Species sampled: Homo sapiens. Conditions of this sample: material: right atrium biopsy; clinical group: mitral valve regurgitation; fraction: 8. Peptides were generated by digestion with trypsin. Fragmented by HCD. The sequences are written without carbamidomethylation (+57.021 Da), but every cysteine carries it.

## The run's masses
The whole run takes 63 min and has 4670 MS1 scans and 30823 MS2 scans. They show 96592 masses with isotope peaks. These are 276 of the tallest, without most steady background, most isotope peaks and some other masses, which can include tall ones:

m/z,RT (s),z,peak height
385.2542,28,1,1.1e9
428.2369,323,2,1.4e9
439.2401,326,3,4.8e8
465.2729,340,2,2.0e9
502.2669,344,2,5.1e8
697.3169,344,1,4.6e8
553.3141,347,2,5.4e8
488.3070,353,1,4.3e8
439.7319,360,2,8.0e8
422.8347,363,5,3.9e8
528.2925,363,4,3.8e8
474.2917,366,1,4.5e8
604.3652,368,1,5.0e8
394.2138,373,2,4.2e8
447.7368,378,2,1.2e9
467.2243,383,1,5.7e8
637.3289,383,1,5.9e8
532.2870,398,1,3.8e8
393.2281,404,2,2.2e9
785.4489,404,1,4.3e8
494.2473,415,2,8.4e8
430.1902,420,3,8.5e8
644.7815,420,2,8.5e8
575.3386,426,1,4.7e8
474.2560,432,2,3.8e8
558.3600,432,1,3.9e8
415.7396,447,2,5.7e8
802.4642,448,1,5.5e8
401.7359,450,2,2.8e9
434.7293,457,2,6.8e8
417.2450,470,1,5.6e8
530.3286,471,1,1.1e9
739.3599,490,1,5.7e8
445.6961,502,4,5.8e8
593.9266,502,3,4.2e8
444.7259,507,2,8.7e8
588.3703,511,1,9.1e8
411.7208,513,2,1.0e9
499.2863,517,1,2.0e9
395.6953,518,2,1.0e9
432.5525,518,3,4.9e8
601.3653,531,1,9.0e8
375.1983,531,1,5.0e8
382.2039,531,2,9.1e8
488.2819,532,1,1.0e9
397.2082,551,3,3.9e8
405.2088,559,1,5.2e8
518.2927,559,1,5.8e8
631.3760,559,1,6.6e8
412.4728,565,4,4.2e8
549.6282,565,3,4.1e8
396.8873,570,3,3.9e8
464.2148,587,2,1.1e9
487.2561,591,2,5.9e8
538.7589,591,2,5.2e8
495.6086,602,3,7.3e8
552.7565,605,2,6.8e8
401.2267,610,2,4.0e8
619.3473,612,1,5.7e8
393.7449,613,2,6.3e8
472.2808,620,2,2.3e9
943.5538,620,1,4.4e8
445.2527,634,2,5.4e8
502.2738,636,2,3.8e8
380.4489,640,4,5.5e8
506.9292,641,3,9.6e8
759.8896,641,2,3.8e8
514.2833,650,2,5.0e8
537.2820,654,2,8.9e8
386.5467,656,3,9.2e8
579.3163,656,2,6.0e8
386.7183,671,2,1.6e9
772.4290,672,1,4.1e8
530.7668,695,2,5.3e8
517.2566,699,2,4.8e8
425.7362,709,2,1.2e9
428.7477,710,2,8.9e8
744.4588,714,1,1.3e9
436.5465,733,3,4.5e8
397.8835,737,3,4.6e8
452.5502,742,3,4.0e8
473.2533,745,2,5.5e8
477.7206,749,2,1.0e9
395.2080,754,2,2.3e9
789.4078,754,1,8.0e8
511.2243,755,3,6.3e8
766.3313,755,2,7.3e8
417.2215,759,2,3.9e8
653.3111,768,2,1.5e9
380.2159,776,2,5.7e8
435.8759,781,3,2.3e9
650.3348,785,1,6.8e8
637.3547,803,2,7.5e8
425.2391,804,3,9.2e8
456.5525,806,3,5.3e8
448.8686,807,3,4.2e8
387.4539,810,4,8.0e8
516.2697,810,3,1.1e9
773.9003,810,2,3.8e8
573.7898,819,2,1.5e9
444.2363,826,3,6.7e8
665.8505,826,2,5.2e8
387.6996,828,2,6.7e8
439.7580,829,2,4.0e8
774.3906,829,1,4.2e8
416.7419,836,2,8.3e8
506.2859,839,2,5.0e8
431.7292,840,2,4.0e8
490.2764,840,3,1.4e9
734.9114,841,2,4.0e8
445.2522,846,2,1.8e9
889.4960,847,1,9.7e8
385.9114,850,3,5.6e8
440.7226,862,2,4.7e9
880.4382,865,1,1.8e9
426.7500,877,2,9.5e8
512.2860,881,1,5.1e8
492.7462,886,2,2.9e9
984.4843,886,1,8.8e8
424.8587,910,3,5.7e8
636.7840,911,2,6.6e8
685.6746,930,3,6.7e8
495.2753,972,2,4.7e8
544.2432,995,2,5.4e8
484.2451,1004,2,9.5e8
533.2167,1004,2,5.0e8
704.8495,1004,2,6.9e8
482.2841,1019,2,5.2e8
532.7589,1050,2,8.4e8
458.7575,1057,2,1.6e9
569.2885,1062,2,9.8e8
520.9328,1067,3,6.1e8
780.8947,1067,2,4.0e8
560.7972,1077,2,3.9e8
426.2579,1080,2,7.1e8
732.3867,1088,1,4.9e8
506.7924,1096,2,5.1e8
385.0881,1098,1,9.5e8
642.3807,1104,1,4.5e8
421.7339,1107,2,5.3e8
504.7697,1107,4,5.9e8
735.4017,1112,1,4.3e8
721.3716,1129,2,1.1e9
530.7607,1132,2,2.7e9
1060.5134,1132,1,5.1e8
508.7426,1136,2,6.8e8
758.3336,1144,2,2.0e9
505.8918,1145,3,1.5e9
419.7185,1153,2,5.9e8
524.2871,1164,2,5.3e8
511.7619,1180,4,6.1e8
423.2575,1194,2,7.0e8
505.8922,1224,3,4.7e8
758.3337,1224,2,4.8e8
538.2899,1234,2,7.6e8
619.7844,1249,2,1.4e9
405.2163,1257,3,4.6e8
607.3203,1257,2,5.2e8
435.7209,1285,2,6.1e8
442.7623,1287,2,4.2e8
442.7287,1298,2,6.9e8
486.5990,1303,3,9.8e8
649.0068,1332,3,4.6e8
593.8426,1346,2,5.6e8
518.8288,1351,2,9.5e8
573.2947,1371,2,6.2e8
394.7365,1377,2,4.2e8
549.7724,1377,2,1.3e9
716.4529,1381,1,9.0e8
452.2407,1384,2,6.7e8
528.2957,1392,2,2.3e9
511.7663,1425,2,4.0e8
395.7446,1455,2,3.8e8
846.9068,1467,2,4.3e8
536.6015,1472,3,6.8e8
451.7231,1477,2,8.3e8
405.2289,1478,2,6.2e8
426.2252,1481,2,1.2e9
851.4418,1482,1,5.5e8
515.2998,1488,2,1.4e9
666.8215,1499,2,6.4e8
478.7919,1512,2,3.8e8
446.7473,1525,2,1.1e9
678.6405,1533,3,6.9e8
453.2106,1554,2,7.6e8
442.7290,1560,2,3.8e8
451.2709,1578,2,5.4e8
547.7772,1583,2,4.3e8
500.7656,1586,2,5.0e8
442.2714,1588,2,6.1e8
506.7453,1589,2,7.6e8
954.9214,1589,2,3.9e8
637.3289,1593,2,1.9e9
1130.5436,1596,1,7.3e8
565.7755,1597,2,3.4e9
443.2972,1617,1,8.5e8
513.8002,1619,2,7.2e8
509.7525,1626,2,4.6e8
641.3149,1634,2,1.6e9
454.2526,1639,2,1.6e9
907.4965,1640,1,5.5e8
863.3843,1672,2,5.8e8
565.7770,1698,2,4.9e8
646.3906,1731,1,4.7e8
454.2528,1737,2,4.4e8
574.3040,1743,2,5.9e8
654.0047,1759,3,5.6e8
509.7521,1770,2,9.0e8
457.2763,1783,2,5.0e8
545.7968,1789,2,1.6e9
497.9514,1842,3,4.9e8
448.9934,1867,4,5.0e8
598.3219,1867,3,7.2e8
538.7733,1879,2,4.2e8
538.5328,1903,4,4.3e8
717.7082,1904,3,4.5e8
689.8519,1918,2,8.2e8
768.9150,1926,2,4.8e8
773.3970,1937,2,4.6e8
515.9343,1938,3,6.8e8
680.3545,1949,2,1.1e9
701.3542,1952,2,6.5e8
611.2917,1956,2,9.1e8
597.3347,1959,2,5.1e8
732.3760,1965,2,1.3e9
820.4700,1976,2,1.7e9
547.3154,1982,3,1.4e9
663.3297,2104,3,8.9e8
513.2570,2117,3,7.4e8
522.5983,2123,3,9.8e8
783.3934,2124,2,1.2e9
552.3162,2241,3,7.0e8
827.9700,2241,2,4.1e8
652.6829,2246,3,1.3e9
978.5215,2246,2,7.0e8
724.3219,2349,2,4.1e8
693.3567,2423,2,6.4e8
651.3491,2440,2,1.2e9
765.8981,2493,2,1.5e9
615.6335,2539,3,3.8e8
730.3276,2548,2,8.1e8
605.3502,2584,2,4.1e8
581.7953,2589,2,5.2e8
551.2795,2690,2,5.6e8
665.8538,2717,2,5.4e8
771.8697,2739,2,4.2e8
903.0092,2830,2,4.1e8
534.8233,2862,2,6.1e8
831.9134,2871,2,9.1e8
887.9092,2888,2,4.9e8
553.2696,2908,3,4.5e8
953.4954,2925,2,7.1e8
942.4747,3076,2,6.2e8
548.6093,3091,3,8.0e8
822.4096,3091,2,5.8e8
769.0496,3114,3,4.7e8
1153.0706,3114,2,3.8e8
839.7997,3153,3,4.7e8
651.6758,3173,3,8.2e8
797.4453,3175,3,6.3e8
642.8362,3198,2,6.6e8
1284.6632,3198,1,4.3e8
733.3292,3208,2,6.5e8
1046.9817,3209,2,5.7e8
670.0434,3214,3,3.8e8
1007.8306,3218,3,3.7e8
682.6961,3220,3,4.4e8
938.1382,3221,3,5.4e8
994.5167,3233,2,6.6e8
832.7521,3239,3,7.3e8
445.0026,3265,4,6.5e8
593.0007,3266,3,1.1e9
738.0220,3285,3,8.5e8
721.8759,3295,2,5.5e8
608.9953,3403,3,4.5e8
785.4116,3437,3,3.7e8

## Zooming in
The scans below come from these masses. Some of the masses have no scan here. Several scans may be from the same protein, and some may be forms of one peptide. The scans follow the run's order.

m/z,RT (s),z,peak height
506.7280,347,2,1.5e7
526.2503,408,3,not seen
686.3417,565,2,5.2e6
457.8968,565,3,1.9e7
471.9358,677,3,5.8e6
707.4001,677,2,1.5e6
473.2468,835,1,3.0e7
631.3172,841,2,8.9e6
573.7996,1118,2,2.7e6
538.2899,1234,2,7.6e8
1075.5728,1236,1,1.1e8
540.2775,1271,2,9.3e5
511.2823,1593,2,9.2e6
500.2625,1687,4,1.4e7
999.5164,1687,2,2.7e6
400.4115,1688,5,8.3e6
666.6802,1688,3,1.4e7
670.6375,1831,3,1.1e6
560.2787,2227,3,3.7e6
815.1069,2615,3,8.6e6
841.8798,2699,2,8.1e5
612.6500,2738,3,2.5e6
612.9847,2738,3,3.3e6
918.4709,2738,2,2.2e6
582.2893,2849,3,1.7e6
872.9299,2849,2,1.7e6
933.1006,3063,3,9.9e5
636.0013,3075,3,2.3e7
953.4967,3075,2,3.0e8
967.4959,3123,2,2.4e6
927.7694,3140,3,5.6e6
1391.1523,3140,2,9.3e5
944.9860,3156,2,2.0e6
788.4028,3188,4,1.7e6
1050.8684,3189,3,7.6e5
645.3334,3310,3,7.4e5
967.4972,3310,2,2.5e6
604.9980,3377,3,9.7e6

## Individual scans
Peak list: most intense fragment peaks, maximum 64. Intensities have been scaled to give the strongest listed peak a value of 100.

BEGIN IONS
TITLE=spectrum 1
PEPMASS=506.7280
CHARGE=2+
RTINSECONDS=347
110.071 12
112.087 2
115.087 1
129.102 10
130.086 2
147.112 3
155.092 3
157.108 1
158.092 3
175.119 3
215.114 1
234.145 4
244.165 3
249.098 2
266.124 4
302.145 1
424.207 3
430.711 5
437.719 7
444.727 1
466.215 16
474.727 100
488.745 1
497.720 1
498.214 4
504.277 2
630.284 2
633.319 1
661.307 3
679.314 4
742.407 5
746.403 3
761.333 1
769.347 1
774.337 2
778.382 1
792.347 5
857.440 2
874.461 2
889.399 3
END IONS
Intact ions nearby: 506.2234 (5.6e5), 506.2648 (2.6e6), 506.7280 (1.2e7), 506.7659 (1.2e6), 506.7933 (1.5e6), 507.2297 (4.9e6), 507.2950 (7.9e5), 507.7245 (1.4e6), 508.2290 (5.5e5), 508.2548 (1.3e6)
Ion assignments: [(175.12, "y1"), (157.11, "y1-H2O"), (158.09, "y1-NH3"), (215.11, "y2-NH3"), (302.15, "y3-NH3"), (661.31, "y6-CH4SO"), (792.35, "y7-CH4SO"), (630.28, "b5-CH4SO"), (774.34, "b7-CH4SO"), (474.73, "precursor-CH4SO²⁺"), (497.72, "precursor-H2O²⁺"), (498.21, "precursor-NH3²⁺"), (112.09, "imm. R-NH3")]
Interpretation: RMM[Oxidation]MQSGR
Probability correct: 0.25
Runners-up: RMMM[Oxidation]QSGR, 0.25; RM[Oxidation]MMQSGR, 0.10

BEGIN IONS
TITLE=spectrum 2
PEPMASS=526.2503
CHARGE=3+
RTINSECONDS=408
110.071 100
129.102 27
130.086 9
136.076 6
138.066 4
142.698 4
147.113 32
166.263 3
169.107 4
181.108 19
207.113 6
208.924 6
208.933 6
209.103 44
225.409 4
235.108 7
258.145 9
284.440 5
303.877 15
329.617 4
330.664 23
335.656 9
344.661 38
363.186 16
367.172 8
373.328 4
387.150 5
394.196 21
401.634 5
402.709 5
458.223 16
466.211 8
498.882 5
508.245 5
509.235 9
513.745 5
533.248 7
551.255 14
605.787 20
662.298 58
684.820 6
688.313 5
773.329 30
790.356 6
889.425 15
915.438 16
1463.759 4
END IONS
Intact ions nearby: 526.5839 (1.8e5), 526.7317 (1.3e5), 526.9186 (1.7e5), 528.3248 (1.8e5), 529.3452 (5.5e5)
Ion assignments: [(147.11, "y1"), (363.19, "y3"), (662.30, "y6"), (790.36, "y7"), (889.43, "y8"), (513.75, "y9²⁺"), (605.79, "y11²⁺"), (684.82, "y13²⁺"), (209.10, "b2"), (367.17, "b4"), (551.26, "b6"), (688.31, "b7"), (344.66, "b7²⁺"), (394.20, "b8²⁺"), (915.44, "b9"), (458.22, "b9²⁺"), (129.10, "y1-H2O"), (130.09, "y1-NH3"), (258.15, "y2-H2O"), (773.33, "y7-NH3"), (533.25, "b6-H2O"), (335.66, "b7-H2O²⁺"), (181.11, "a2"), (387.15, "internal PSDS"), (110.07, "imm. H")]
Interpretation: HASAPSHVQPSDSEK
Probability correct: 0.99
Runners-up: nothing close

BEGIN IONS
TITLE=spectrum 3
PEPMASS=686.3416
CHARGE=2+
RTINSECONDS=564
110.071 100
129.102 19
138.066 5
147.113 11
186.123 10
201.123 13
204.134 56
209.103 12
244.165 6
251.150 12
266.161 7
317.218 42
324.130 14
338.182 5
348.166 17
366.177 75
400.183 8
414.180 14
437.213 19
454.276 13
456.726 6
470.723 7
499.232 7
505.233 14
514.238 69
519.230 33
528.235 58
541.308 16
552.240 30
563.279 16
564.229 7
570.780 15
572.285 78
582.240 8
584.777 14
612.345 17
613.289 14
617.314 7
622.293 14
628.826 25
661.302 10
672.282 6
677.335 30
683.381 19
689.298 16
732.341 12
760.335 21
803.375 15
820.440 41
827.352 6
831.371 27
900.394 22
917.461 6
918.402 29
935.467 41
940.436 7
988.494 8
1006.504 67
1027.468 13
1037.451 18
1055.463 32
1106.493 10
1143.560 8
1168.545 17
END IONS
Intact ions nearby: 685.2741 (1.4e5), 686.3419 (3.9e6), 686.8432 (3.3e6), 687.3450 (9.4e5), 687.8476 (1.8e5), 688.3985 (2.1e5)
Ion assignments: [(147.11, "y1"), (204.13, "y2"), (317.22, "y3"), (454.28, "y4"), (541.31, "y5"), (612.35, "y6"), (683.38, "y7"), (820.44, "y8"), (935.47, "y9"), (1006.50, "y10"), (1143.56, "y11"), (572.29, "y11²⁺"), (628.83, "y12²⁺"), (366.18, "b3"), (437.21, "b4"), (552.24, "b5"), (689.30, "b6"), (760.34, "b7"), (831.37, "b8"), (918.40, "b9"), (1055.46, "b10"), (528.24, "b10²⁺"), (1168.55, "b11"), (584.78, "b11²⁺"), (613.29, "b12²⁺"), (129.10, "y1-H2O"), (186.12, "y2-H2O"), (917.46, "y9-H2O"), (988.49, "y10-H2O"), (563.28, "y11-H2O²⁺"), (348.17, "b3-H2O"), (900.39, "b9-H2O"), (1037.45, "b10-H2O"), (519.23, "b10-H2O²⁺"), (201.12, "a2"), (338.18, "a3"), (661.30, "a6"), (732.34, "a7"), (803.38, "a8"), (1027.47, "a10"), (677.34, "precursor-H2O²⁺"), (209.10, "internal HA"), (251.15, "internal LH"), (324.13, "internal HAD"), (110.07, "imm. H")]
Interpretation: DLHADHAASHIGK
Probability correct: 0.99
Runners-up: nothing close

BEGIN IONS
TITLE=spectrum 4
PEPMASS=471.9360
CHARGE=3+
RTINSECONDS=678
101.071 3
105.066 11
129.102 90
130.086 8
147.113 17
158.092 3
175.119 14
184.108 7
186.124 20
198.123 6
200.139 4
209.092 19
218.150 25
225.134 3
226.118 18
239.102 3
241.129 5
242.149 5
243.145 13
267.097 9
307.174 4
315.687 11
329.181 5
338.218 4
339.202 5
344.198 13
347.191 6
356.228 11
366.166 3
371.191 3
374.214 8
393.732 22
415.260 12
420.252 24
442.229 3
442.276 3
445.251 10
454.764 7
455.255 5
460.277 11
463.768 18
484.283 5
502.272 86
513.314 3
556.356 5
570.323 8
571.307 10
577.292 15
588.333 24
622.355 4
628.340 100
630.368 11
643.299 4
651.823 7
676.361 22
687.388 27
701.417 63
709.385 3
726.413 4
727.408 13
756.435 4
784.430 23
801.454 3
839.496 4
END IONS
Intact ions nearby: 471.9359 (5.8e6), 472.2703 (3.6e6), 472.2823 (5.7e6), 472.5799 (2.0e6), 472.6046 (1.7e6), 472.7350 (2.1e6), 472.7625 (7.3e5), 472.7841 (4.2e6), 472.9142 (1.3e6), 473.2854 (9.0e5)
Ion assignments: [(175.12, "y1"), (374.21, "y3"), (445.25, "y4"), (502.27, "y5"), (630.37, "y6"), (315.69, "y6²⁺"), (687.39, "y7"), (344.20, "y7²⁺"), (393.73, "y8²⁺"), (186.12, "b3²⁺"), (442.28, "b4"), (513.31, "b5"), (628.34, "b6"), (727.41, "b7"), (784.43, "b8"), (158.09, "y1-NH3"), (307.17, "y6-NH3²⁺"), (241.13, "b2-NH3"), (756.44, "a8"), (371.19, "internal LAAD"), (101.07, "imm. Q")]
Interpretation: TRLAADVGKGAAQR
Probability correct: 0.99
Runners-up: nothing close
Likely also present: NKIQLEAK (2+), giving y1 147.11, y2 218.15, b2 243.15, y3 347.19, b3 356.23, y4 460.28, y5 588.33, y6 701.42, b6 726.41

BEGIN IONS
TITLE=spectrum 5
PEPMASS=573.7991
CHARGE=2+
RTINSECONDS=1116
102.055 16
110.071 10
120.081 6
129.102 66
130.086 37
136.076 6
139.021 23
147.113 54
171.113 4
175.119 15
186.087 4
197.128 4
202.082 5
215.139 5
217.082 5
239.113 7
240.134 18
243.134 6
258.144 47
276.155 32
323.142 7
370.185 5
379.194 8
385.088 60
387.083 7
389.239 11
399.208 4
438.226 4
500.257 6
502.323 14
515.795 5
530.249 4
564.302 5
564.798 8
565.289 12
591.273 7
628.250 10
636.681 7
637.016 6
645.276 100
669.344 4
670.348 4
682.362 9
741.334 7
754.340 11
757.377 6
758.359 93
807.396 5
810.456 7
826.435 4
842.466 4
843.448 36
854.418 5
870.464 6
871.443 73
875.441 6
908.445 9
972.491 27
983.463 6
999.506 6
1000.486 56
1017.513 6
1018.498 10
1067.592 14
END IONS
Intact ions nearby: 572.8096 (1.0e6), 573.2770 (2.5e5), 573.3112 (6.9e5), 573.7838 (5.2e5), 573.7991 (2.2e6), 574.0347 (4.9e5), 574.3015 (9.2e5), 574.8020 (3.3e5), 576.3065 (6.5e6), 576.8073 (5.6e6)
Ion assignments: [(147.11, "y1"), (276.16, "y2"), (389.24, "y3"), (502.32, "y4"), (399.21, "b3"), (530.25, "b4"), (645.28, "b5"), (323.14, "b5²⁺"), (758.36, "b6"), (871.44, "b7"), (1000.49, "b8"), (129.10, "y1-H2O"), (130.09, "y1-NH3"), (258.14, "y2-H2O"), (628.25, "b5-NH3"), (741.33, "b6-NH3"), (854.42, "b7-NH3"), (983.46, "b8-NH3"), (843.45, "a7"), (972.49, "a8"), (564.80, "precursor-H2O²⁺"), (565.29, "precursor-NH3²⁺"), (215.14, "internal LE-CO"), (243.13, "internal LE"), (102.06, "imm. E")]
Interpretation: RQNMDLLEK
Probability correct: 0.99
Runners-up: nothing close

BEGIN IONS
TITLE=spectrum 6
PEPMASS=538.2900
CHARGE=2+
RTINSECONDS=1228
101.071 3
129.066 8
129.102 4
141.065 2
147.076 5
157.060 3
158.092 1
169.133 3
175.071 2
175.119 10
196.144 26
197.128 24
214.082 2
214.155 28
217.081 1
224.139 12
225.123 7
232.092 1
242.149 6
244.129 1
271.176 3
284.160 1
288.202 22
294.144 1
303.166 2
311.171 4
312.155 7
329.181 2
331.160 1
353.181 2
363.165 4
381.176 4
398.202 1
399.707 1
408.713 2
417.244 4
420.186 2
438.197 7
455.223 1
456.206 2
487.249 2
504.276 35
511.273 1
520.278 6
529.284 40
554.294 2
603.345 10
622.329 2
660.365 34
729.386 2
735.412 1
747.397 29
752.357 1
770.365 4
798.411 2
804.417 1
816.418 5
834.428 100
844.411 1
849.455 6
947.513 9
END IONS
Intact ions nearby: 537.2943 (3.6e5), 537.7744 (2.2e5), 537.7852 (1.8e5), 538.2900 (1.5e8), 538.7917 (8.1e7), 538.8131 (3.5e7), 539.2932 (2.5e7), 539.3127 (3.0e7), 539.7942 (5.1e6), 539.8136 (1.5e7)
Ion assignments: [(175.12, "y1"), (288.20, "y2"), (417.24, "y3"), (504.28, "y4"), (603.35, "y5"), (660.37, "y6"), (747.40, "y7"), (834.43, "y8"), (947.51, "y9"), (242.15, "b2"), (329.18, "b3"), (158.09, "y1-NH3"), (271.18, "y2-NH3"), (487.25, "y4-NH3"), (729.39, "y7-H2O"), (816.42, "y8-H2O"), (408.71, "y8-H2O²⁺"), (224.14, "b2-H2O"), (225.12, "b2-NH3"), (311.17, "b3-H2O"), (312.16, "b3-NH3"), (398.20, "b4-H2O"), (455.22, "b5-H2O"), (456.21, "b5-NH3"), (554.29, "b6-H2O"), (770.37, "b8-H2O"), (101.07, "a1"), (214.16, "a2"), (529.28, "precursor-H2O²⁺"), (147.08, "internal SS-CO"), (157.06, "internal SS-H2O"), (175.07, "internal SS"), (214.08, "internal SSG-H2O"), (217.08, "internal SE"), (232.09, "internal SSG"), (244.13, "internal SGV"), (331.16, "internal SSGV")]
Interpretation: QLSSGVSEIR
Probability correct: 0.99
Runners-up: nothing close

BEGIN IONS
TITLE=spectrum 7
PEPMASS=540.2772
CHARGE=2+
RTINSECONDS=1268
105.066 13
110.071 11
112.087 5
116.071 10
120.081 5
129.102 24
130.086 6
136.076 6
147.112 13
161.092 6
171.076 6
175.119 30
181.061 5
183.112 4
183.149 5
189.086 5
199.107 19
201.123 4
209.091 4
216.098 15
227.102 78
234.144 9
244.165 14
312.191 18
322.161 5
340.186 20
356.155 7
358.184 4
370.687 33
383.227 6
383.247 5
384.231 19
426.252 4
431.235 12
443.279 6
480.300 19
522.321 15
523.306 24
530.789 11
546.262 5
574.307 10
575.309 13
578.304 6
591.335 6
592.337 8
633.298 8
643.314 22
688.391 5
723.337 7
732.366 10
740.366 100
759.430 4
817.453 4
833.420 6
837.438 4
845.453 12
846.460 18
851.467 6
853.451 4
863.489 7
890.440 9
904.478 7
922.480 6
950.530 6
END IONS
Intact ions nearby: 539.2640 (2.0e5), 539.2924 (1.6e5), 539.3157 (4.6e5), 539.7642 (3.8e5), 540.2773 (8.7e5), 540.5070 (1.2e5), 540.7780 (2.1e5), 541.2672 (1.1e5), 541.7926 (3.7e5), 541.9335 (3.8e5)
Ion assignments: no assignments
Interpretation: no reliable match

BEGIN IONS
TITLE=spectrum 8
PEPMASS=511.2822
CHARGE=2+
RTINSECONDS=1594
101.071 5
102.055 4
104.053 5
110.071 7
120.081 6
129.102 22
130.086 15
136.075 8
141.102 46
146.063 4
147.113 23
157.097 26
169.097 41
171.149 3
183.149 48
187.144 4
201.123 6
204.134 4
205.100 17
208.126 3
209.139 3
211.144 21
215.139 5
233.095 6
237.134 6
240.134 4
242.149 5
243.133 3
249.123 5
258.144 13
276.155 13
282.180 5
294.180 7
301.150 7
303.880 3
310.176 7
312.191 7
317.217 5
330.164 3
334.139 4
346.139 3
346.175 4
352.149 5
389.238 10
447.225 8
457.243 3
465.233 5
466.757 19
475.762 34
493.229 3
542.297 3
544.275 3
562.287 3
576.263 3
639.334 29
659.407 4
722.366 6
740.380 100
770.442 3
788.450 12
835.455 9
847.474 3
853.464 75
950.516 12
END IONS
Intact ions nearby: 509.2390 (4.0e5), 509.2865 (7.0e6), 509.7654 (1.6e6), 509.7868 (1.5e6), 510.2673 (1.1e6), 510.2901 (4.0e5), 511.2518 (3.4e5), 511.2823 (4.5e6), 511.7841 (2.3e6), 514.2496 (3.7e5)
Ion assignments: [(147.11, "y1"), (276.16, "y2"), (389.24, "y3"), (639.33, "y5"), (740.38, "y6"), (853.46, "y7"), (950.52, "y8"), (475.76, "y8²⁺"), (169.10, "b2"), (282.18, "b3"), (129.10, "y1-H2O"), (130.09, "y1-NH3"), (258.14, "y2-H2O"), (722.37, "y6-H2O"), (835.46, "y7-H2O"), (466.76, "y8-H2O²⁺"), (141.10, "a2"), (183.15, "internal PL-CO"), (187.14, "internal LT-CO"), (201.12, "internal SL"), (211.14, "internal PL"), (215.14, "internal LT"), (243.13, "internal LE"), (294.18, "internal PLT-H2O"), (312.19, "internal PLT"), (330.16, "internal SLE"), (334.14, "internal TYS-H2O"), (352.15, "internal TYS"), (465.23, "internal LTYS"), (493.23, "internal YSLE"), (562.29, "internal PLTYS"), (102.06, "imm. E"), (136.08, "imm. Y")]
Interpretation: APLTYSLEK
Probability correct: 0.99
Runners-up: nothing close

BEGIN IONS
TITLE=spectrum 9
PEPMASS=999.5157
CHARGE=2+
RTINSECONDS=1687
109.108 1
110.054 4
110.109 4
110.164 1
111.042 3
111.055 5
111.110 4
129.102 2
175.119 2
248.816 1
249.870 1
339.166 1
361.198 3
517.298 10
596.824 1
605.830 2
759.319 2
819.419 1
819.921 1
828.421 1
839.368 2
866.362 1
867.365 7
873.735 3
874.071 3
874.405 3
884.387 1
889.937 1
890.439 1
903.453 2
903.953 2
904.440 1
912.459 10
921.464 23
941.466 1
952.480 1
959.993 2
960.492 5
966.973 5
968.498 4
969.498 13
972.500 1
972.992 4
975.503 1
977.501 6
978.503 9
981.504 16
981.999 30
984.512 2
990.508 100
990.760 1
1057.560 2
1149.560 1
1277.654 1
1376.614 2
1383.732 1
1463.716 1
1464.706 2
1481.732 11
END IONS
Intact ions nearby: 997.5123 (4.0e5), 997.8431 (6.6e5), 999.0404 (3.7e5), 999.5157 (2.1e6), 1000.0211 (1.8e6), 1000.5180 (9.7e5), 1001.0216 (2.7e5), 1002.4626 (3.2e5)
Ion assignments: [(175.12, "y1"), (361.20, "y2"), (517.30, "y3"), (941.47, "y7"), (605.83, "y9²⁺"), (1057.56, "b10"), (1481.73, "b14"), (819.42, "b15²⁺"), (912.46, "b16²⁺"), (596.82, "y9-H2O²⁺"), (1277.65, "b12-H2O"), (1463.72, "b14-H2O"), (1464.71, "b14-NH3"), (903.45, "b16-H2O²⁺"), (903.95, "b16-NH3²⁺"), (990.51, "precursor-H2O²⁺"), (819.92, "b15²⁺+i")]
Interpretation: QLSSGVSEIRHTADRWR
Probability correct: 0.90
Runners-up: nothing close

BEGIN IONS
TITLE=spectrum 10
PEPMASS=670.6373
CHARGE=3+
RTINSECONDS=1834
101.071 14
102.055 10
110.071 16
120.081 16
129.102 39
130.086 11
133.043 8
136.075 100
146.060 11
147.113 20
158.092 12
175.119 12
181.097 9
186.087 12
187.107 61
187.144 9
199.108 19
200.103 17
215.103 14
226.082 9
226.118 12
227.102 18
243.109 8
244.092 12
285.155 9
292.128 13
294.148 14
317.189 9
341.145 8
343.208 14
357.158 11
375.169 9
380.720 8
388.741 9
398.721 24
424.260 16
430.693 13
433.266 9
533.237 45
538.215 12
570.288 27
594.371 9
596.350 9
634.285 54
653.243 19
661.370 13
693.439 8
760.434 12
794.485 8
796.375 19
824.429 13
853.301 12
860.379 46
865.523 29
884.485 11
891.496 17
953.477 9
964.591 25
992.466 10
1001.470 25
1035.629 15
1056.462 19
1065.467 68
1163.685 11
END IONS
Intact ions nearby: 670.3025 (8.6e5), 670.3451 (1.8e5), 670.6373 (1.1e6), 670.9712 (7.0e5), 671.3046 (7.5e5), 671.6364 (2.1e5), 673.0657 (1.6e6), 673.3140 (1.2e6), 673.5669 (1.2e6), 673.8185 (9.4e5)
Ion assignments: [(147.11, "y1"), (294.15, "y2"), (1065.47, "y9"), (533.24, "y9²⁺"), (215.10, "b2"), (129.10, "y1-H2O"), (130.09, "y1-NH3"), (1001.47, "y9-CH4SO"), (187.11, "a2"), (102.06, "imm. E"), (133.04, "imm. C(cam)")]
Interpretation: DVNECLTIPEACKGEM[Oxidation]K
Probability correct: 0.90
Runners-up: nothing close

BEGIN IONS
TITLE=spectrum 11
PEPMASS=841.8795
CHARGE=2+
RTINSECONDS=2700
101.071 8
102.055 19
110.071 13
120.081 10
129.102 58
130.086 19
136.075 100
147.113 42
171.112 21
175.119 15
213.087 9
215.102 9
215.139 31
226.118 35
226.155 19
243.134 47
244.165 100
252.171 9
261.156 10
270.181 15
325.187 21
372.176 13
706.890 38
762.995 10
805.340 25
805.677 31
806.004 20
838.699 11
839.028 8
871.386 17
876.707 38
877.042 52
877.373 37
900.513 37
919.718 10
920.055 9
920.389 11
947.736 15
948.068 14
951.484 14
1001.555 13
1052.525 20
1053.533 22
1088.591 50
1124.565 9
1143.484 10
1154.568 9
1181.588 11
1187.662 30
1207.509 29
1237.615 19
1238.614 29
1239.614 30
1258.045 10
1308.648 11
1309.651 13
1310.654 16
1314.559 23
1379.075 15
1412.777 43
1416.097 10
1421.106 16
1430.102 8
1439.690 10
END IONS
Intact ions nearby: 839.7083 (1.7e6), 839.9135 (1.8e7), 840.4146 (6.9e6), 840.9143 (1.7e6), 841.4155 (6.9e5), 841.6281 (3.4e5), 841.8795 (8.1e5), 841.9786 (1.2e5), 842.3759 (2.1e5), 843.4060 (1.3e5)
Ion assignments: no assignments
Interpretation: none found

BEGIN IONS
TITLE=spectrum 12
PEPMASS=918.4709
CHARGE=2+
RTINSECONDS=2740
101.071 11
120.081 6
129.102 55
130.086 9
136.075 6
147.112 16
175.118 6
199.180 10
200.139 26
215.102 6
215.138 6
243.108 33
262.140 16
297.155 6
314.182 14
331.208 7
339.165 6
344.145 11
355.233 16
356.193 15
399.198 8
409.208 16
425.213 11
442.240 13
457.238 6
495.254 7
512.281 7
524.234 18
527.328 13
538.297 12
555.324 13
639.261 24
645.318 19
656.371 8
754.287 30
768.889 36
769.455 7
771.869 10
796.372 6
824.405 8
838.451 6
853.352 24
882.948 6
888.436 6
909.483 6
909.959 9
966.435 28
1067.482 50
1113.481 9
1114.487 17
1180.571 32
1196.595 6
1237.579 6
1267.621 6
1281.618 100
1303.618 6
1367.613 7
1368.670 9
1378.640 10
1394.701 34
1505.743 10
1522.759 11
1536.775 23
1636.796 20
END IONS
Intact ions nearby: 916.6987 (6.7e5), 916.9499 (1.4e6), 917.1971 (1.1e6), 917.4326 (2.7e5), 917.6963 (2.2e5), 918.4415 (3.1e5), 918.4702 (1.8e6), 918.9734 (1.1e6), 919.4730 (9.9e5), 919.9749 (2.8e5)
Ion assignments: [(147.11, "y1"), (262.14, "y2"), (409.21, "y3"), (524.23, "y4"), (639.26, "y5"), (754.29, "y6"), (853.35, "y7"), (966.44, "y8"), (1067.48, "y9"), (1180.57, "y10"), (1281.62, "y11"), (1394.70, "y12"), (1522.76, "y13"), (1636.80, "y14"), (882.95, "y15²⁺"), (200.14, "b2"), (314.18, "b3"), (442.24, "b4"), (555.32, "b5"), (656.37, "b6"), (769.46, "b7"), (129.10, "y1-H2O"), (130.09, "y1-NH3"), (1505.74, "y13-NH3"), (297.16, "b3-NH3"), (425.21, "b4-NH3"), (538.30, "b5-NH3"), (527.33, "a5"), (909.96, "precursor-NH3²⁺"), (215.10, "internal VD"), (215.14, "internal IT"), (243.11, "internal NQ"), (356.19, "internal NQI"), (457.24, "internal NQIT"), (101.07, "imm. Q"), (120.08, "imm. F")]
Interpretation: AKNQITLTLVDDDFDK
Probability correct: 0.99
Runners-up: nothing close

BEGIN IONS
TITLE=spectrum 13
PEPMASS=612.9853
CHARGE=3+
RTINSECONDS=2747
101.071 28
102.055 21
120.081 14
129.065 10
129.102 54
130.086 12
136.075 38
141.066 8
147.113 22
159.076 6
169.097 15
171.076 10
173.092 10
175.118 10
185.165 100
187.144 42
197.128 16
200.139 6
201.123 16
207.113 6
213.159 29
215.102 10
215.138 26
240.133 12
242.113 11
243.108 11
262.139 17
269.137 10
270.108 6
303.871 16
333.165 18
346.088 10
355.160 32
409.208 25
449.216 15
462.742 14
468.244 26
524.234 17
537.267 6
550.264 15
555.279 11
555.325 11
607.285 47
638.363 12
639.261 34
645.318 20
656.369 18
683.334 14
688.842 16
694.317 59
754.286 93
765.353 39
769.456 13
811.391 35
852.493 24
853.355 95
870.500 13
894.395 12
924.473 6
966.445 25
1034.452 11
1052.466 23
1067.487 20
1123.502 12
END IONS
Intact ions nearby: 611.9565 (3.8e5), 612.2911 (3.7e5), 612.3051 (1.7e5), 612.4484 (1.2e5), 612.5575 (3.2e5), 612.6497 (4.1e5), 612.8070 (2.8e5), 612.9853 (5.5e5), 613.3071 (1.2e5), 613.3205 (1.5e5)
Ion assignments: [(147.11, "y1"), (262.14, "y2"), (409.21, "y3"), (524.23, "y4"), (639.26, "y5"), (754.29, "y6"), (853.36, "y7"), (966.45, "y8"), (1067.49, "y9"), (200.14, "b2"), (555.33, "b5"), (656.37, "b6"), (769.46, "b7"), (870.50, "b8"), (129.10, "y1-H2O"), (130.09, "y1-NH3"), (638.36, "b6-H2O"), (852.49, "b8-H2O"), (346.09, "internal DDD"), (101.07, "imm. Q"), (120.08, "imm. F")]
Interpretation: AKNQITLTLVDDDFDK selected as M+1
Probability correct: 0.99
Runners-up: nothing close

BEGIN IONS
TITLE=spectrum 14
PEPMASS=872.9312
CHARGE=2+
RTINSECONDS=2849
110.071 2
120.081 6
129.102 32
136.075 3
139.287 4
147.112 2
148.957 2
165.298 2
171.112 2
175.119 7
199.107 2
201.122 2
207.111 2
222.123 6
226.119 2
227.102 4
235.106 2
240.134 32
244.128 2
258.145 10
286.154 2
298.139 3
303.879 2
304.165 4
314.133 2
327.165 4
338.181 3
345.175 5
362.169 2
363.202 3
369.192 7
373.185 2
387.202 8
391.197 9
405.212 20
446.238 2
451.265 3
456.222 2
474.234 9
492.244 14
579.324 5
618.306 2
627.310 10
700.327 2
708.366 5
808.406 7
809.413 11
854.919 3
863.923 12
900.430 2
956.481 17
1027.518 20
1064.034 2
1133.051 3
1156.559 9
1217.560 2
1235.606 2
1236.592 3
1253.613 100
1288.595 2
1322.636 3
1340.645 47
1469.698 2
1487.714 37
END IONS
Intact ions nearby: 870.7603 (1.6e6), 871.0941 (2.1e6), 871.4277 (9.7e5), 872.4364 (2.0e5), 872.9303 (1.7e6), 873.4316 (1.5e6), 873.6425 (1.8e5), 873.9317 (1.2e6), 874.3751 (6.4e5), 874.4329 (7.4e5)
Ion assignments: [(175.12, "y1"), (338.18, "y2"), (451.27, "y3"), (579.32, "y4"), (708.37, "y5"), (809.41, "y6"), (956.48, "y7"), (1027.52, "y8"), (1156.56, "y9"), (1253.61, "y10"), (627.31, "y10²⁺"), (1340.65, "y11"), (1487.71, "y12"), (808.41, "y13²⁺"), (258.15, "b2"), (405.21, "b3"), (492.24, "b4"), (1235.61, "y10-H2O"), (1236.59, "y10-NH3"), (618.31, "y10-H2O²⁺"), (1322.64, "y11-H2O"), (1469.70, "y12-H2O"), (240.13, "b2-H2O"), (387.20, "b3-H2O"), (474.23, "b4-H2O"), (700.33, "b6-H2O"), (863.92, "precursor-H2O²⁺"), (199.11, "internal PE-CO"), (207.11, "internal FS-CO"), (227.10, "internal PE"), (235.11, "internal FS"), (298.14, "internal PEA"), (314.13, "internal SPE"), (363.20, "internal KFS"), (120.08, "imm. F"), (136.08, "imm. Y")]
Interpretation: EKFSPEAFTEQLYR
Probability correct: 0.99
Runners-up: nothing close

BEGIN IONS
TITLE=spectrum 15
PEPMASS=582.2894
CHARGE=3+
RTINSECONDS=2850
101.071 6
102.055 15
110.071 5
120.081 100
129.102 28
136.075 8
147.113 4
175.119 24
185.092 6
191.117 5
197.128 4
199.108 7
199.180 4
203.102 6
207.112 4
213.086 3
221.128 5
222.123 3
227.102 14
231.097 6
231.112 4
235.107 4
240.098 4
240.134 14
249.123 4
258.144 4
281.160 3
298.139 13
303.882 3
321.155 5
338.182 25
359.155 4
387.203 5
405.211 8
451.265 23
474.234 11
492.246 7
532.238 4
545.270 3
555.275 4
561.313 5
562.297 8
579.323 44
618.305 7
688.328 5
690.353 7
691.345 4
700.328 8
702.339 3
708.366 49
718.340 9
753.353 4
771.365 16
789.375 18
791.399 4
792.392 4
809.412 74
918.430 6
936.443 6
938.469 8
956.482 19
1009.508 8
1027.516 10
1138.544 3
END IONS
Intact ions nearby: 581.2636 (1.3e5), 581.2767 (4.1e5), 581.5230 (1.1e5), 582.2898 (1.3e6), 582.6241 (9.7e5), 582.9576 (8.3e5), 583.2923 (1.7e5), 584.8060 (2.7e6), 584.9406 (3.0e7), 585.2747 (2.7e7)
The same neutral mass as scan 14, in a different charge state and at about the same time. Shared peaks include scan 14's y1, y2, y3, y4, y5, y6, y7 and y8.
Ion assignments: [(175.12, "y1"), (338.18, "y2"), (451.27, "y3"), (579.32, "y4"), (708.37, "y5"), (809.41, "y6"), (956.48, "y7"), (1027.52, "y8"), (258.14, "b2"), (405.21, "b3"), (492.25, "b4"), (718.34, "b6"), (789.38, "b7"), (936.44, "b8"), (321.16, "y2-NH3"), (561.31, "y4-H2O"), (562.30, "y4-NH3"), (690.35, "y5-H2O"), (691.35, "y5-NH3"), (791.40, "y6-H2O"), (792.39, "y6-NH3"), (938.47, "y7-H2O"), (1009.51, "y8-H2O"), (1138.54, "y9-H2O"), (618.31, "y10-H2O²⁺"), (240.13, "b2-H2O"), (387.20, "b3-H2O"), (474.23, "b4-H2O"), (700.33, "b6-H2O"), (771.37, "b7-H2O"), (918.43, "b8-H2O"), (102.06, "a1"), (185.09, "internal SP"), (199.11, "internal PE-CO"), (203.10, "internal TE-CO"), (207.11, "internal FS-CO"), (213.09, "internal TE-H2O"), (221.13, "internal FT-CO"), (227.10, "internal PE"), (231.10, "internal TE"), (231.11, "internal FT-H2O"), (235.11, "internal FS"), (249.12, "internal FT"), (298.14, "internal PEA"), (359.16, "internal TEQ"), (101.07, "imm. Q"), (120.08, "imm. F"), (136.08, "imm. Y")]
Interpretation: EKFSPEAFTEQLYR
Probability correct: 0.99
Runners-up: nothing close

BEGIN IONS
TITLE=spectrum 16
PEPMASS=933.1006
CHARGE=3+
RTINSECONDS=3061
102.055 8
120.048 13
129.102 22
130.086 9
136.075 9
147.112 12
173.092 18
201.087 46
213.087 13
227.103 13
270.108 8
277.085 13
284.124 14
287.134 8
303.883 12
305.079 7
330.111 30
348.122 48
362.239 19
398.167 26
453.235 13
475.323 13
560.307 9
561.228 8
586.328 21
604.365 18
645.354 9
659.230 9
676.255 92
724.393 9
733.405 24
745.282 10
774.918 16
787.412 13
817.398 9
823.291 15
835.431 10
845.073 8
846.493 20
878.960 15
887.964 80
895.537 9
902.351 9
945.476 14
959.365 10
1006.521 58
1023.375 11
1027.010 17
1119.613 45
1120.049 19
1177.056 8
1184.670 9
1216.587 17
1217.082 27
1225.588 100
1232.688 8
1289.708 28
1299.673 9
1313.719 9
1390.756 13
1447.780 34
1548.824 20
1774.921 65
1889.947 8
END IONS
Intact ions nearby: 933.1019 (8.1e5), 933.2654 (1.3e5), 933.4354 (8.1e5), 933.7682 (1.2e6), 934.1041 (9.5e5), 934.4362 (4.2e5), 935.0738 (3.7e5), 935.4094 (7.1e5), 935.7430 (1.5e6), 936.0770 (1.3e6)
Ion assignments: [(147.11, "y1"), (362.24, "y3"), (475.32, "y4"), (604.37, "y5"), (733.41, "y6"), (846.49, "y7"), (1006.52, "y8"), (1119.61, "y9"), (560.31, "y9²⁺"), (1232.69, "y10"), (1289.71, "y11"), (645.35, "y11²⁺"), (1390.76, "y12"), (1447.78, "y13"), (724.39, "y13²⁺"), (1548.82, "y14"), (774.92, "y14²⁺"), (1774.92, "y16"), (887.96, "y16²⁺"), (1889.95, "y17"), (945.48, "y17²⁺"), (1027.01, "y18²⁺"), (1177.06, "y21²⁺"), (1225.59, "y22²⁺"), (817.40, "y22³⁺"), (201.09, "b2"), (348.12, "b3"), (745.28, "b7"), (1023.38, "b9"), (129.10, "y1-H2O"), (130.09, "y1-NH3"), (878.96, "y16-H2O²⁺"), (1216.59, "y22-H2O²⁺"), (1217.08, "y22-NH3²⁺"), (284.12, "b3-CH4SO"), (330.11, "b3-H2O"), (959.37, "b9-CH4SO"), (173.09, "a2"), (213.09, "internal PD"), (227.10, "internal PE"), (270.11, "internal PDG"), (277.09, "internal EM[Oxidation]"), (398.17, "internal PDGQ"), (561.23, "internal PDGQY"), (676.26, "internal PDGQYD"), (102.06, "imm. E"), (136.08, "imm. Y")]
Interpretation: AEM[Oxidation]PDGQYDPETGTGLLCIEELSKK
Probability correct: 0.99
Runners-up: nothing close

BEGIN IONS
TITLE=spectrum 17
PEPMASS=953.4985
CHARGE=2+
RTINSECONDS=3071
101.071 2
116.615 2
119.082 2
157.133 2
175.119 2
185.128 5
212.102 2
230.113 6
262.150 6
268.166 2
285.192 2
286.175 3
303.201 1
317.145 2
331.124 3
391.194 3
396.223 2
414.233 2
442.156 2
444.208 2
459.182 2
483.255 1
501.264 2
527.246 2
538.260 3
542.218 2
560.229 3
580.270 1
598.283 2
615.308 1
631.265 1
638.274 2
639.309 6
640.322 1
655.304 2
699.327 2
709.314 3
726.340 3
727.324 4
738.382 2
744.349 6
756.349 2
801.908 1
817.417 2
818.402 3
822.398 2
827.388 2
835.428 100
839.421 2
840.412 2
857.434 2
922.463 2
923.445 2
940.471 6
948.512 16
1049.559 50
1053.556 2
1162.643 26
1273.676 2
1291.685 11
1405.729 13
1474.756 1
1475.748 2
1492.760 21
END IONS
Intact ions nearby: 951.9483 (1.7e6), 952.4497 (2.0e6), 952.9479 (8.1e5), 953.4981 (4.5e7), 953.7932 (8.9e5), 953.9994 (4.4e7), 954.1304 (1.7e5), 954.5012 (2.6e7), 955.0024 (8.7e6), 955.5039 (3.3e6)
Ion assignments: [(175.12, "y1"), (262.15, "y2"), (391.19, "y3"), (538.26, "y4"), (639.31, "y5"), (738.38, "y6"), (835.43, "y7"), (948.51, "y8"), (1049.56, "y9"), (1162.64, "y10"), (1291.69, "y11"), (1405.73, "y12"), (1492.76, "y13"), (185.13, "b2"), (286.18, "b3"), (414.23, "b4"), (501.26, "b5"), (615.31, "b6"), (744.35, "b7"), (857.43, "b8"), (817.42, "y7-H2O"), (818.40, "y7-NH3"), (1273.68, "y11-H2O"), (1474.76, "y13-H2O"), (801.91, "y14-H2O²⁺"), (268.17, "b3-H2O"), (396.22, "b4-H2O"), (483.26, "b5-H2O"), (598.28, "b6-NH3"), (726.34, "b7-H2O"), (727.32, "b7-NH3"), (839.42, "b8-H2O"), (840.41, "b8-NH3"), (940.47, "b9-H2O"), (1053.56, "b10-H2O"), (157.13, "a2"), (212.10, "internal TQ-H2O"), (230.11, "internal TQ"), (317.15, "internal TQS"), (331.12, "internal SNE"), (444.21, "internal SNEI"), (459.18, "internal QSNE"), (101.07, "imm. Q"), (1475.75, "y13-H2O+i")]
Interpretation: LATQSNEITIPVTFESR
Probability correct: 0.99
Runners-up: nothing close

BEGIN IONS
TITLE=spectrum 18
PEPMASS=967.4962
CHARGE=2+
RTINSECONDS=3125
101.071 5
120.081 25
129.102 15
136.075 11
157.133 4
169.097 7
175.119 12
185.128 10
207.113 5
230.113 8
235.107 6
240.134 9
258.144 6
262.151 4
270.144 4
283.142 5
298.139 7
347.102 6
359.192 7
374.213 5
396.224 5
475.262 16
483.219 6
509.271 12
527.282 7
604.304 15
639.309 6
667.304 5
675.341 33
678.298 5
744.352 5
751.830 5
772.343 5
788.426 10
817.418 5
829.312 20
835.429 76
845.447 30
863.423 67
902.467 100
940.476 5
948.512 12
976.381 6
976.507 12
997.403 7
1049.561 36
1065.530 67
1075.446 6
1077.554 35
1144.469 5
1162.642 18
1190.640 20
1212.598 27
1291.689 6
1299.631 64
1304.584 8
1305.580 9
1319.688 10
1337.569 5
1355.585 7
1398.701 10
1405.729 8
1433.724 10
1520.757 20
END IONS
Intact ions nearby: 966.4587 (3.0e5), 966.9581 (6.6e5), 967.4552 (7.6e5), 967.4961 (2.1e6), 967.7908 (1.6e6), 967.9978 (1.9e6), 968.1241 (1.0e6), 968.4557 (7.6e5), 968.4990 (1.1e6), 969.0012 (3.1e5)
Ion assignments: [(175.12, "y1"), (262.15, "y2"), (639.31, "y5"), (835.43, "y7"), (948.51, "y8"), (1049.56, "y9"), (1162.64, "y10"), (1291.69, "y11"), (1405.73, "y12"), (1520.76, "y13"), (185.13, "b2"), (772.34, "b7"), (817.42, "y7-H2O"), (396.22, "b4-H2O"), (157.13, "a2"), (744.35, "a7"), (101.07, "imm. Q"), (120.08, "imm. F")]
Interpretation: LATQS[Formyl]NEITIPVTFESR
Probability correct: 0.40
Runners-up: LATQSNEITIPVT[Formyl]FESR, 0.20; LATQSNEIT[Formyl]IPVTFESR, 0.15

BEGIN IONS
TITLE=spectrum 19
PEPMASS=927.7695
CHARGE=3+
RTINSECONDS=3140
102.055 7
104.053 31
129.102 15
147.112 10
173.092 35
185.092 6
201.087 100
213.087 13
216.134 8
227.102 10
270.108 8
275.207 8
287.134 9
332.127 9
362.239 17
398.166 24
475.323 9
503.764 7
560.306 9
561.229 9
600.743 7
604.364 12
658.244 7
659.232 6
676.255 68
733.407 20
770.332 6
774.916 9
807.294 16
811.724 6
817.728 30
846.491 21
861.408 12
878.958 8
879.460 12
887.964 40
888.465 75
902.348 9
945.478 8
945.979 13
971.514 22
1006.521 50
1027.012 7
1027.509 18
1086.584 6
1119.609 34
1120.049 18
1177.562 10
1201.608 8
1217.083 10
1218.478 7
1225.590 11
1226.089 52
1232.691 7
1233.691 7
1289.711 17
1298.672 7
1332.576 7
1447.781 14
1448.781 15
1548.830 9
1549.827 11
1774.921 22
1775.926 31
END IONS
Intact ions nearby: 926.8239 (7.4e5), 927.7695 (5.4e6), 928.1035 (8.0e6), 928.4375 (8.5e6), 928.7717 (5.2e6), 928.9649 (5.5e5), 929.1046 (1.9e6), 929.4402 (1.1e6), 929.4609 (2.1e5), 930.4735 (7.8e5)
Against scan 16, this peptide measures about 15.99 Da lighter. Recurring here: scan 16's y13, y14, y14²⁺, y16, y16²⁺, y17²⁺, y18²⁺ and y22²⁺. Moved by the same mass: scan 16's b3 to 332.13.
Ion assignments: [(147.11, "y1"), (275.21, "y2"), (362.24, "y3"), (475.32, "y4"), (604.36, "y5"), (733.41, "y6"), (846.49, "y7"), (1006.52, "y8"), (503.76, "y8²⁺"), (1119.61, "y9"), (560.31, "y9²⁺"), (1232.69, "y10"), (1289.71, "y11"), (1447.78, "y13"), (1548.83, "y14"), (774.92, "y14²⁺"), (1774.92, "y16"), (887.96, "y16²⁺"), (945.48, "y17²⁺"), (1027.01, "y18²⁺"), (1225.59, "y22²⁺"), (201.09, "b2"), (332.13, "b3"), (129.10, "y1-H2O"), (878.96, "y16-H2O²⁺"), (1217.08, "y22-NH3²⁺"), (173.09, "a2"), (185.09, "internal PD-CO"), (213.09, "internal PD"), (216.13, "internal SK"), (227.10, "internal PE"), (270.11, "internal PDG"), (398.17, "internal PDGQ"), (561.23, "internal PDGQY"), (676.26, "internal PDGQYD"), (102.06, "imm. E"), (104.05, "imm. M"), (879.46, "y16-H2O²⁺+i"), (888.47, "y16²⁺+i"), (945.98, "y17²⁺+i"), (1233.69, "y10+i"), (1448.78, "y13+i"), (1549.83, "y14+i"), (1775.93, "y16+i")]
Interpretation: AEMPDGQYDPETGTGLLCIEELSKK
Probability correct: 0.99
Runners-up: nothing close

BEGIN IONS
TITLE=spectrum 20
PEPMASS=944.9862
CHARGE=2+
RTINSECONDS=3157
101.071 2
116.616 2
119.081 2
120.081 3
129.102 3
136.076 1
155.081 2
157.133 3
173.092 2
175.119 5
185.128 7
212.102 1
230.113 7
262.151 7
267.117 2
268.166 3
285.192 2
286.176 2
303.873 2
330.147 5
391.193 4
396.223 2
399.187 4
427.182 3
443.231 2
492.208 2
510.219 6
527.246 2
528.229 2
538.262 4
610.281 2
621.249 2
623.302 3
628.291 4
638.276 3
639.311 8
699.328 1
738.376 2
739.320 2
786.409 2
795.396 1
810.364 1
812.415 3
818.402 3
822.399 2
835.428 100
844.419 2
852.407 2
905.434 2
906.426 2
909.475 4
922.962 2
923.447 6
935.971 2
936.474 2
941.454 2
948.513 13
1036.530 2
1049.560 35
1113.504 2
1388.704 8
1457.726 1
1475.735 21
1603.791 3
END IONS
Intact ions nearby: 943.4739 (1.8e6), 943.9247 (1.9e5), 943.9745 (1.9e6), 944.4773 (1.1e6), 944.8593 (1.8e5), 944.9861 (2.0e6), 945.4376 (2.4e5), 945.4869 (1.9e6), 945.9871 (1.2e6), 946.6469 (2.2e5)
Compared with scan 17, this peptide measures about 17.02 Da lighter. Recurring here: that scan's y2, y3, y4, y5, y6, y7, y8 and y9. Shifted by that mass: scan 17's y12 to 1388.70, y13 to 1475.74.
Ion assignments: [(175.12, "y1"), (262.15, "y2"), (391.19, "y3"), (538.26, "y4"), (639.31, "y5"), (738.38, "y6"), (835.43, "y7"), (948.51, "y8"), (1049.56, "y9"), (1388.70, "y12"), (1475.74, "y13"), (1603.79, "y14"), (185.13, "b2"), (286.18, "b3"), (941.45, "b9"), (818.40, "y7-NH3"), (1457.73, "y13-H2O"), (844.42, "y15-NH3²⁺"), (268.17, "b3-H2O"), (396.22, "b4-H2O"), (822.40, "b8-H2O"), (923.45, "b9-H2O"), (1036.53, "b10-H2O"), (157.13, "a2"), (935.97, "precursor-H2O²⁺"), (936.47, "precursor-NH3²⁺"), (155.08, "internal AT-H2O"), (173.09, "internal AT"), (212.10, "internal TQ-H2O"), (230.11, "internal TQ"), (427.18, "internal SN[Ammonia-loss]EI"), (101.07, "imm. Q"), (120.08, "imm. F")]
Interpretation: LATQSN[Ammonia-loss]EITIPVTFESR
Probability correct: 0.70
Runners-up: nothing close

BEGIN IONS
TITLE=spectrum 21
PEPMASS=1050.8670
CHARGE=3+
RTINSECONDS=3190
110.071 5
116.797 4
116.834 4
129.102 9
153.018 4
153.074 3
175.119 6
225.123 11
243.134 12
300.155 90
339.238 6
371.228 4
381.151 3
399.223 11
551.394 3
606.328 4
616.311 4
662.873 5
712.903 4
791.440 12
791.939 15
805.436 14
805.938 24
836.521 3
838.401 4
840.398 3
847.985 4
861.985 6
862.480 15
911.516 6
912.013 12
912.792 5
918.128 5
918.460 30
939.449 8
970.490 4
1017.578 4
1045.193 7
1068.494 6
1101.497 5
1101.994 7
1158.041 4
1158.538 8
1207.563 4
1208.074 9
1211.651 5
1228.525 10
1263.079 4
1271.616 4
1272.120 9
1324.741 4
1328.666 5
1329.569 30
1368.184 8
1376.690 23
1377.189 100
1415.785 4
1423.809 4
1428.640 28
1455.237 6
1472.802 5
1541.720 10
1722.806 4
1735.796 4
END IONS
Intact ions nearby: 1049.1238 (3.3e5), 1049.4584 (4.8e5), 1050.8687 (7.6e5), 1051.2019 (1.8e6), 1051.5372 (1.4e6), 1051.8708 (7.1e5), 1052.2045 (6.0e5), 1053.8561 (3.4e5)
Ion assignments: [(175.12, "y1"), (838.40, "y7"), (939.45, "y8"), (1068.49, "y9"), (1228.53, "y10"), (1329.57, "y11"), (1428.64, "y12"), (1541.72, "y13"), (1735.80, "y15"), (1101.50, "y19²⁺"), (1158.04, "y20²⁺"), (1207.56, "y21²⁺"), (1271.62, "y22²⁺"), (1376.69, "y24²⁺"), (243.13, "b2"), (300.16, "b3"), (399.22, "b4"), (836.52, "b8"), (1415.79, "b13"), (1472.80, "b14"), (805.44, "b15²⁺"), (861.99, "b16²⁺"), (911.52, "b17²⁺"), (1368.18, "y24-NH3²⁺"), (225.12, "b2-H2O"), (371.23, "a4"), (1045.19, "precursor-NH3³⁺"), (339.24, "internal PIK"), (551.39, "internal PIKVL"), (110.07, "imm. H"), (805.94, "b15²⁺+i"), (912.01, "b17²⁺+i"), (1101.99, "y19²⁺+i"), (1158.54, "y20²⁺+i"), (1208.07, "y21²⁺+i"), (1272.12, "y22²⁺+i")]
Interpretation: [Acetyl]-SIGVPIKVLHEAEGHIVTCETNTGEVYR
Probability correct: 0.99
Runners-up: nothing close

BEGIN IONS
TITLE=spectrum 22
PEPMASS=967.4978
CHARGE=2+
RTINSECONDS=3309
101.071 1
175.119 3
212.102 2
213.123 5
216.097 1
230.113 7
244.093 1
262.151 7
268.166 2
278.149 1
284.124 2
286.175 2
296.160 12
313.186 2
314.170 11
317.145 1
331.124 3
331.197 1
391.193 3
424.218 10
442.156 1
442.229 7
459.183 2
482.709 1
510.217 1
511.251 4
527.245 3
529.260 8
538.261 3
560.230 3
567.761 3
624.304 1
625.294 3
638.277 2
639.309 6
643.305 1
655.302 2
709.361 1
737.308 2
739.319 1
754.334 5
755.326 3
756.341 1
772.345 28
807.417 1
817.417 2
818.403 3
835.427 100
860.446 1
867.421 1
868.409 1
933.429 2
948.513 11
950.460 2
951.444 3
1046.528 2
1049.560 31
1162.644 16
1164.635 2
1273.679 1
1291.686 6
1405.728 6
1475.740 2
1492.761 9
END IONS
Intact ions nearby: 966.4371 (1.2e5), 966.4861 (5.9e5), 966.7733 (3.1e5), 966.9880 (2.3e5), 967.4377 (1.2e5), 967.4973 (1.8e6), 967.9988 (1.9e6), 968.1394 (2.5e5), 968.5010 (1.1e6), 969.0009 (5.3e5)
Relative to scan 17, this peptide measures about 28.00 Da heavier. The peaks in common include that scan's y5, y7, y8, y9, y10, y11, y12 and y13. Moved by the same mass: that scan's b2 to 213.12, b3 to 314.17, b4 to 442.23, b5 to 529.26, b6 to 643.31.
Ion assignments: [(175.12, "y1"), (262.15, "y2"), (391.19, "y3"), (538.26, "y4"), (639.31, "y5"), (835.43, "y7"), (948.51, "y8"), (1049.56, "y9"), (1162.64, "y10"), (1291.69, "y11"), (1405.73, "y12"), (1492.76, "y13"), (213.12, "b2"), (314.17, "b3"), (442.23, "b4"), (529.26, "b5"), (643.31, "b6"), (772.35, "b7"), (817.42, "y7-H2O"), (818.40, "y7-NH3"), (1273.68, "y11-H2O"), (1475.74, "y13-NH3"), (296.16, "b3-H2O"), (424.22, "b4-H2O"), (511.25, "b5-H2O"), (625.29, "b6-H2O"), (754.33, "b7-H2O"), (755.33, "b7-NH3"), (867.42, "b8-H2O"), (868.41, "b8-NH3"), (286.18, "a3"), (212.10, "internal TQ-H2O"), (216.10, "internal QS"), (230.11, "internal TQ"), (244.09, "internal NE"), (317.15, "internal TQS"), (331.12, "internal SNE"), (459.18, "internal QSNE"), (101.07, "imm. Q")]
Interpretation: [Formyl]-LATQSNEITIPVTFESR
Probability correct: 0.80
Runners-up: nothing close

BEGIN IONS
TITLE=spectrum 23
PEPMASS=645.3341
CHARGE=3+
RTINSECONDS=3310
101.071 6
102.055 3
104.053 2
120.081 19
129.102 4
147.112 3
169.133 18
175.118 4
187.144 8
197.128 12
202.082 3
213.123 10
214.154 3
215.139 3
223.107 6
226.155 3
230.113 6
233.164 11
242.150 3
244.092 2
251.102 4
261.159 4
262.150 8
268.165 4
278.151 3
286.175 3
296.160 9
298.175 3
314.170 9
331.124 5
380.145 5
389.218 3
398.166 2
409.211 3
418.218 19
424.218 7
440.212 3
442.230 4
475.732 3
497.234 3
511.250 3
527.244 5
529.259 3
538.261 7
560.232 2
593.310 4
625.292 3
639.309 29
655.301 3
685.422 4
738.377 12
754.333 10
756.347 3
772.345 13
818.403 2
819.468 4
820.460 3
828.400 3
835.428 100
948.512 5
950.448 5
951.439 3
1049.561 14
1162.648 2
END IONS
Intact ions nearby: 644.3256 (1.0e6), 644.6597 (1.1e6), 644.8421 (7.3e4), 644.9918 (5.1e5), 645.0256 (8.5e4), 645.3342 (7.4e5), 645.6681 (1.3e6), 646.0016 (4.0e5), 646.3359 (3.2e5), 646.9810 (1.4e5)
Compared with scan 17, this peptide measures about 28.00 Da heavier. The peaks in common include that scan's y2, y4, y5, y6, y7, y8, y9 and y10. Shifted by that mass: that scan's b2 to 213.12, b3 to 314.17, b4 to 442.23, b5 to 529.26, b7 to 772.35.
Ion assignments: [(175.12, "y1"), (262.15, "y2"), (538.26, "y4"), (639.31, "y5"), (738.38, "y6"), (835.43, "y7"), (418.22, "y7²⁺"), (948.51, "y8"), (1049.56, "y9"), (1162.65, "y10"), (213.12, "b2"), (314.17, "b3"), (442.23, "b4"), (529.26, "b5"), (772.35, "b7"), (818.40, "y7-NH3"), (409.21, "y7-H2O²⁺"), (296.16, "b3-H2O"), (424.22, "b4-H2O"), (511.25, "b5-H2O"), (625.29, "b6-H2O"), (754.33, "b7-H2O"), (286.18, "a3"), (169.13, "internal PV-CO"), (187.14, "internal IT-CO"), (197.13, "internal PV"), (202.08, "internal SN"), (215.14, "internal IT"), (230.11, "internal TQ"), (244.09, "internal NE"), (298.18, "internal PVT"), (331.12, "internal SNE"), (101.07, "imm. Q"), (102.06, "imm. E"), (120.08, "imm. F")]
Interpretation: [Formyl]-LATQSNEITIPVTFESR
Probability correct: 0.90
Runners-up: nothing close

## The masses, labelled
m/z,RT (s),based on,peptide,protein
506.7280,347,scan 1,RMM[Oxidation]MQSGR (only a guess),"SLC25A4 (or a close relative), if the peptide is right"
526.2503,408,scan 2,HASAPSHVQPSDSEK,TBC1D4
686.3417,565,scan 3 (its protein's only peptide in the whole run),DLHADHAASHIGK,NDUFAF6 (rests on one peptide)
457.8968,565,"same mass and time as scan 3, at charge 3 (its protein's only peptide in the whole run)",DLHADHAASHIGK,NDUFAF6 (rests on one peptide)
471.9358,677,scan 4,TRLAADVGKGAAQR,SLC25A4
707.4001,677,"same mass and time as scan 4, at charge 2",TRLAADVGKGAAQR,SLC25A4
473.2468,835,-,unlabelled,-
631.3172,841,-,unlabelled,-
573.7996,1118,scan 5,RQNMDLLEK,TBC1D4
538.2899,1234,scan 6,QLSSGVSEIR,HSPB1
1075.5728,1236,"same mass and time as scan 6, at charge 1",QLSSGVSEIR,HSPB1
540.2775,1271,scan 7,unlabelled,-
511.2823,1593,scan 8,APLTYSLEK,MYOM3
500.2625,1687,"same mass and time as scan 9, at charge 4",QLSSGVSEIRHTADRWR,HSPB1
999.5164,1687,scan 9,QLSSGVSEIRHTADRWR,HSPB1
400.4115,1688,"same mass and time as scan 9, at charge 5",QLSSGVSEIRHTADRWR,HSPB1
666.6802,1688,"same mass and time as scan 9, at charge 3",QLSSGVSEIRHTADRWR,HSPB1
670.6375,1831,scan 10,DVNECLTIPEACKGEM[Oxidation]K,EFEMP2
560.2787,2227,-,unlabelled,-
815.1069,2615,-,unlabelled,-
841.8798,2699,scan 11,unlabelled,-
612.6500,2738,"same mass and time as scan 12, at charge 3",AKNQITLTLVDDDFDK,MYOM3
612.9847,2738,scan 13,AKNQITLTLVDDDFDK selected as M+1,MYOM3
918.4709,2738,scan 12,AKNQITLTLVDDDFDK,MYOM3
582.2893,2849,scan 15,EKFSPEAFTEQLYR,ALG2
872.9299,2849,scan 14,EKFSPEAFTEQLYR,ALG2
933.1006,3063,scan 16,AEM[Oxidation]PDGQYDPETGTGLLCIEELSKK,MYOM3
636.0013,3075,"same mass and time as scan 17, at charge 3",LATQSNEITIPVTFESR,HSPB1
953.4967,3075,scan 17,LATQSNEITIPVTFESR,HSPB1
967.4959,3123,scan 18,LATQS[Formyl]NEITIPVTFESR (only a guess),"HSPB1, if the peptide is right"
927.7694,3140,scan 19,AEMPDGQYDPETGTGLLCIEELSKK,MYOM3
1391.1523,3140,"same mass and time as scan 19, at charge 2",AEMPDGQYDPETGTGLLCIEELSKK,MYOM3
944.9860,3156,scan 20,LATQSN[Ammonia-loss]EITIPVTFESR (uncertain),"HSPB1, if the peptide is right"
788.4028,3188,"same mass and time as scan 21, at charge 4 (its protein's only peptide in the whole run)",[Acetyl]-SIGVPIKVLHEAEGHIVTCETNTGEVYR,SNRPD3 (rests on one peptide)
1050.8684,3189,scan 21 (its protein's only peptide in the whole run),[Acetyl]-SIGVPIKVLHEAEGHIVTCETNTGEVYR,SNRPD3 (rests on one peptide)
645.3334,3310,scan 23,[Formyl]-LATQSNEITIPVTFESR,HSPB1
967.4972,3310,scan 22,[Formyl]-LATQSNEITIPVTFESR (uncertain),"HSPB1, if the peptide is right"
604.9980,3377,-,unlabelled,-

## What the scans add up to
- Scans 2 and 5: 2 peptides of TBC1 domain family member 4 (TBC1D4, O60343). These scans cover residues 339-353 and 1211-1219 of its 1298 residues.
- Scans 6, 9, 17 and 23: 3 peptides of Heat shock protein beta-1 (HSPB1, P04792). These scans cover residues 80-96 and 172-188 of its 205 residues. Scans 18, 20 and 22 may belong here too.
- Scans 8, 12, 13, 16 and 19: 3 peptides of Myomesin-3 (MYOM3, Q5VTT5). These scans cover residues 530-538, 1087-1102 and 1158-1182 of its 1437 residues.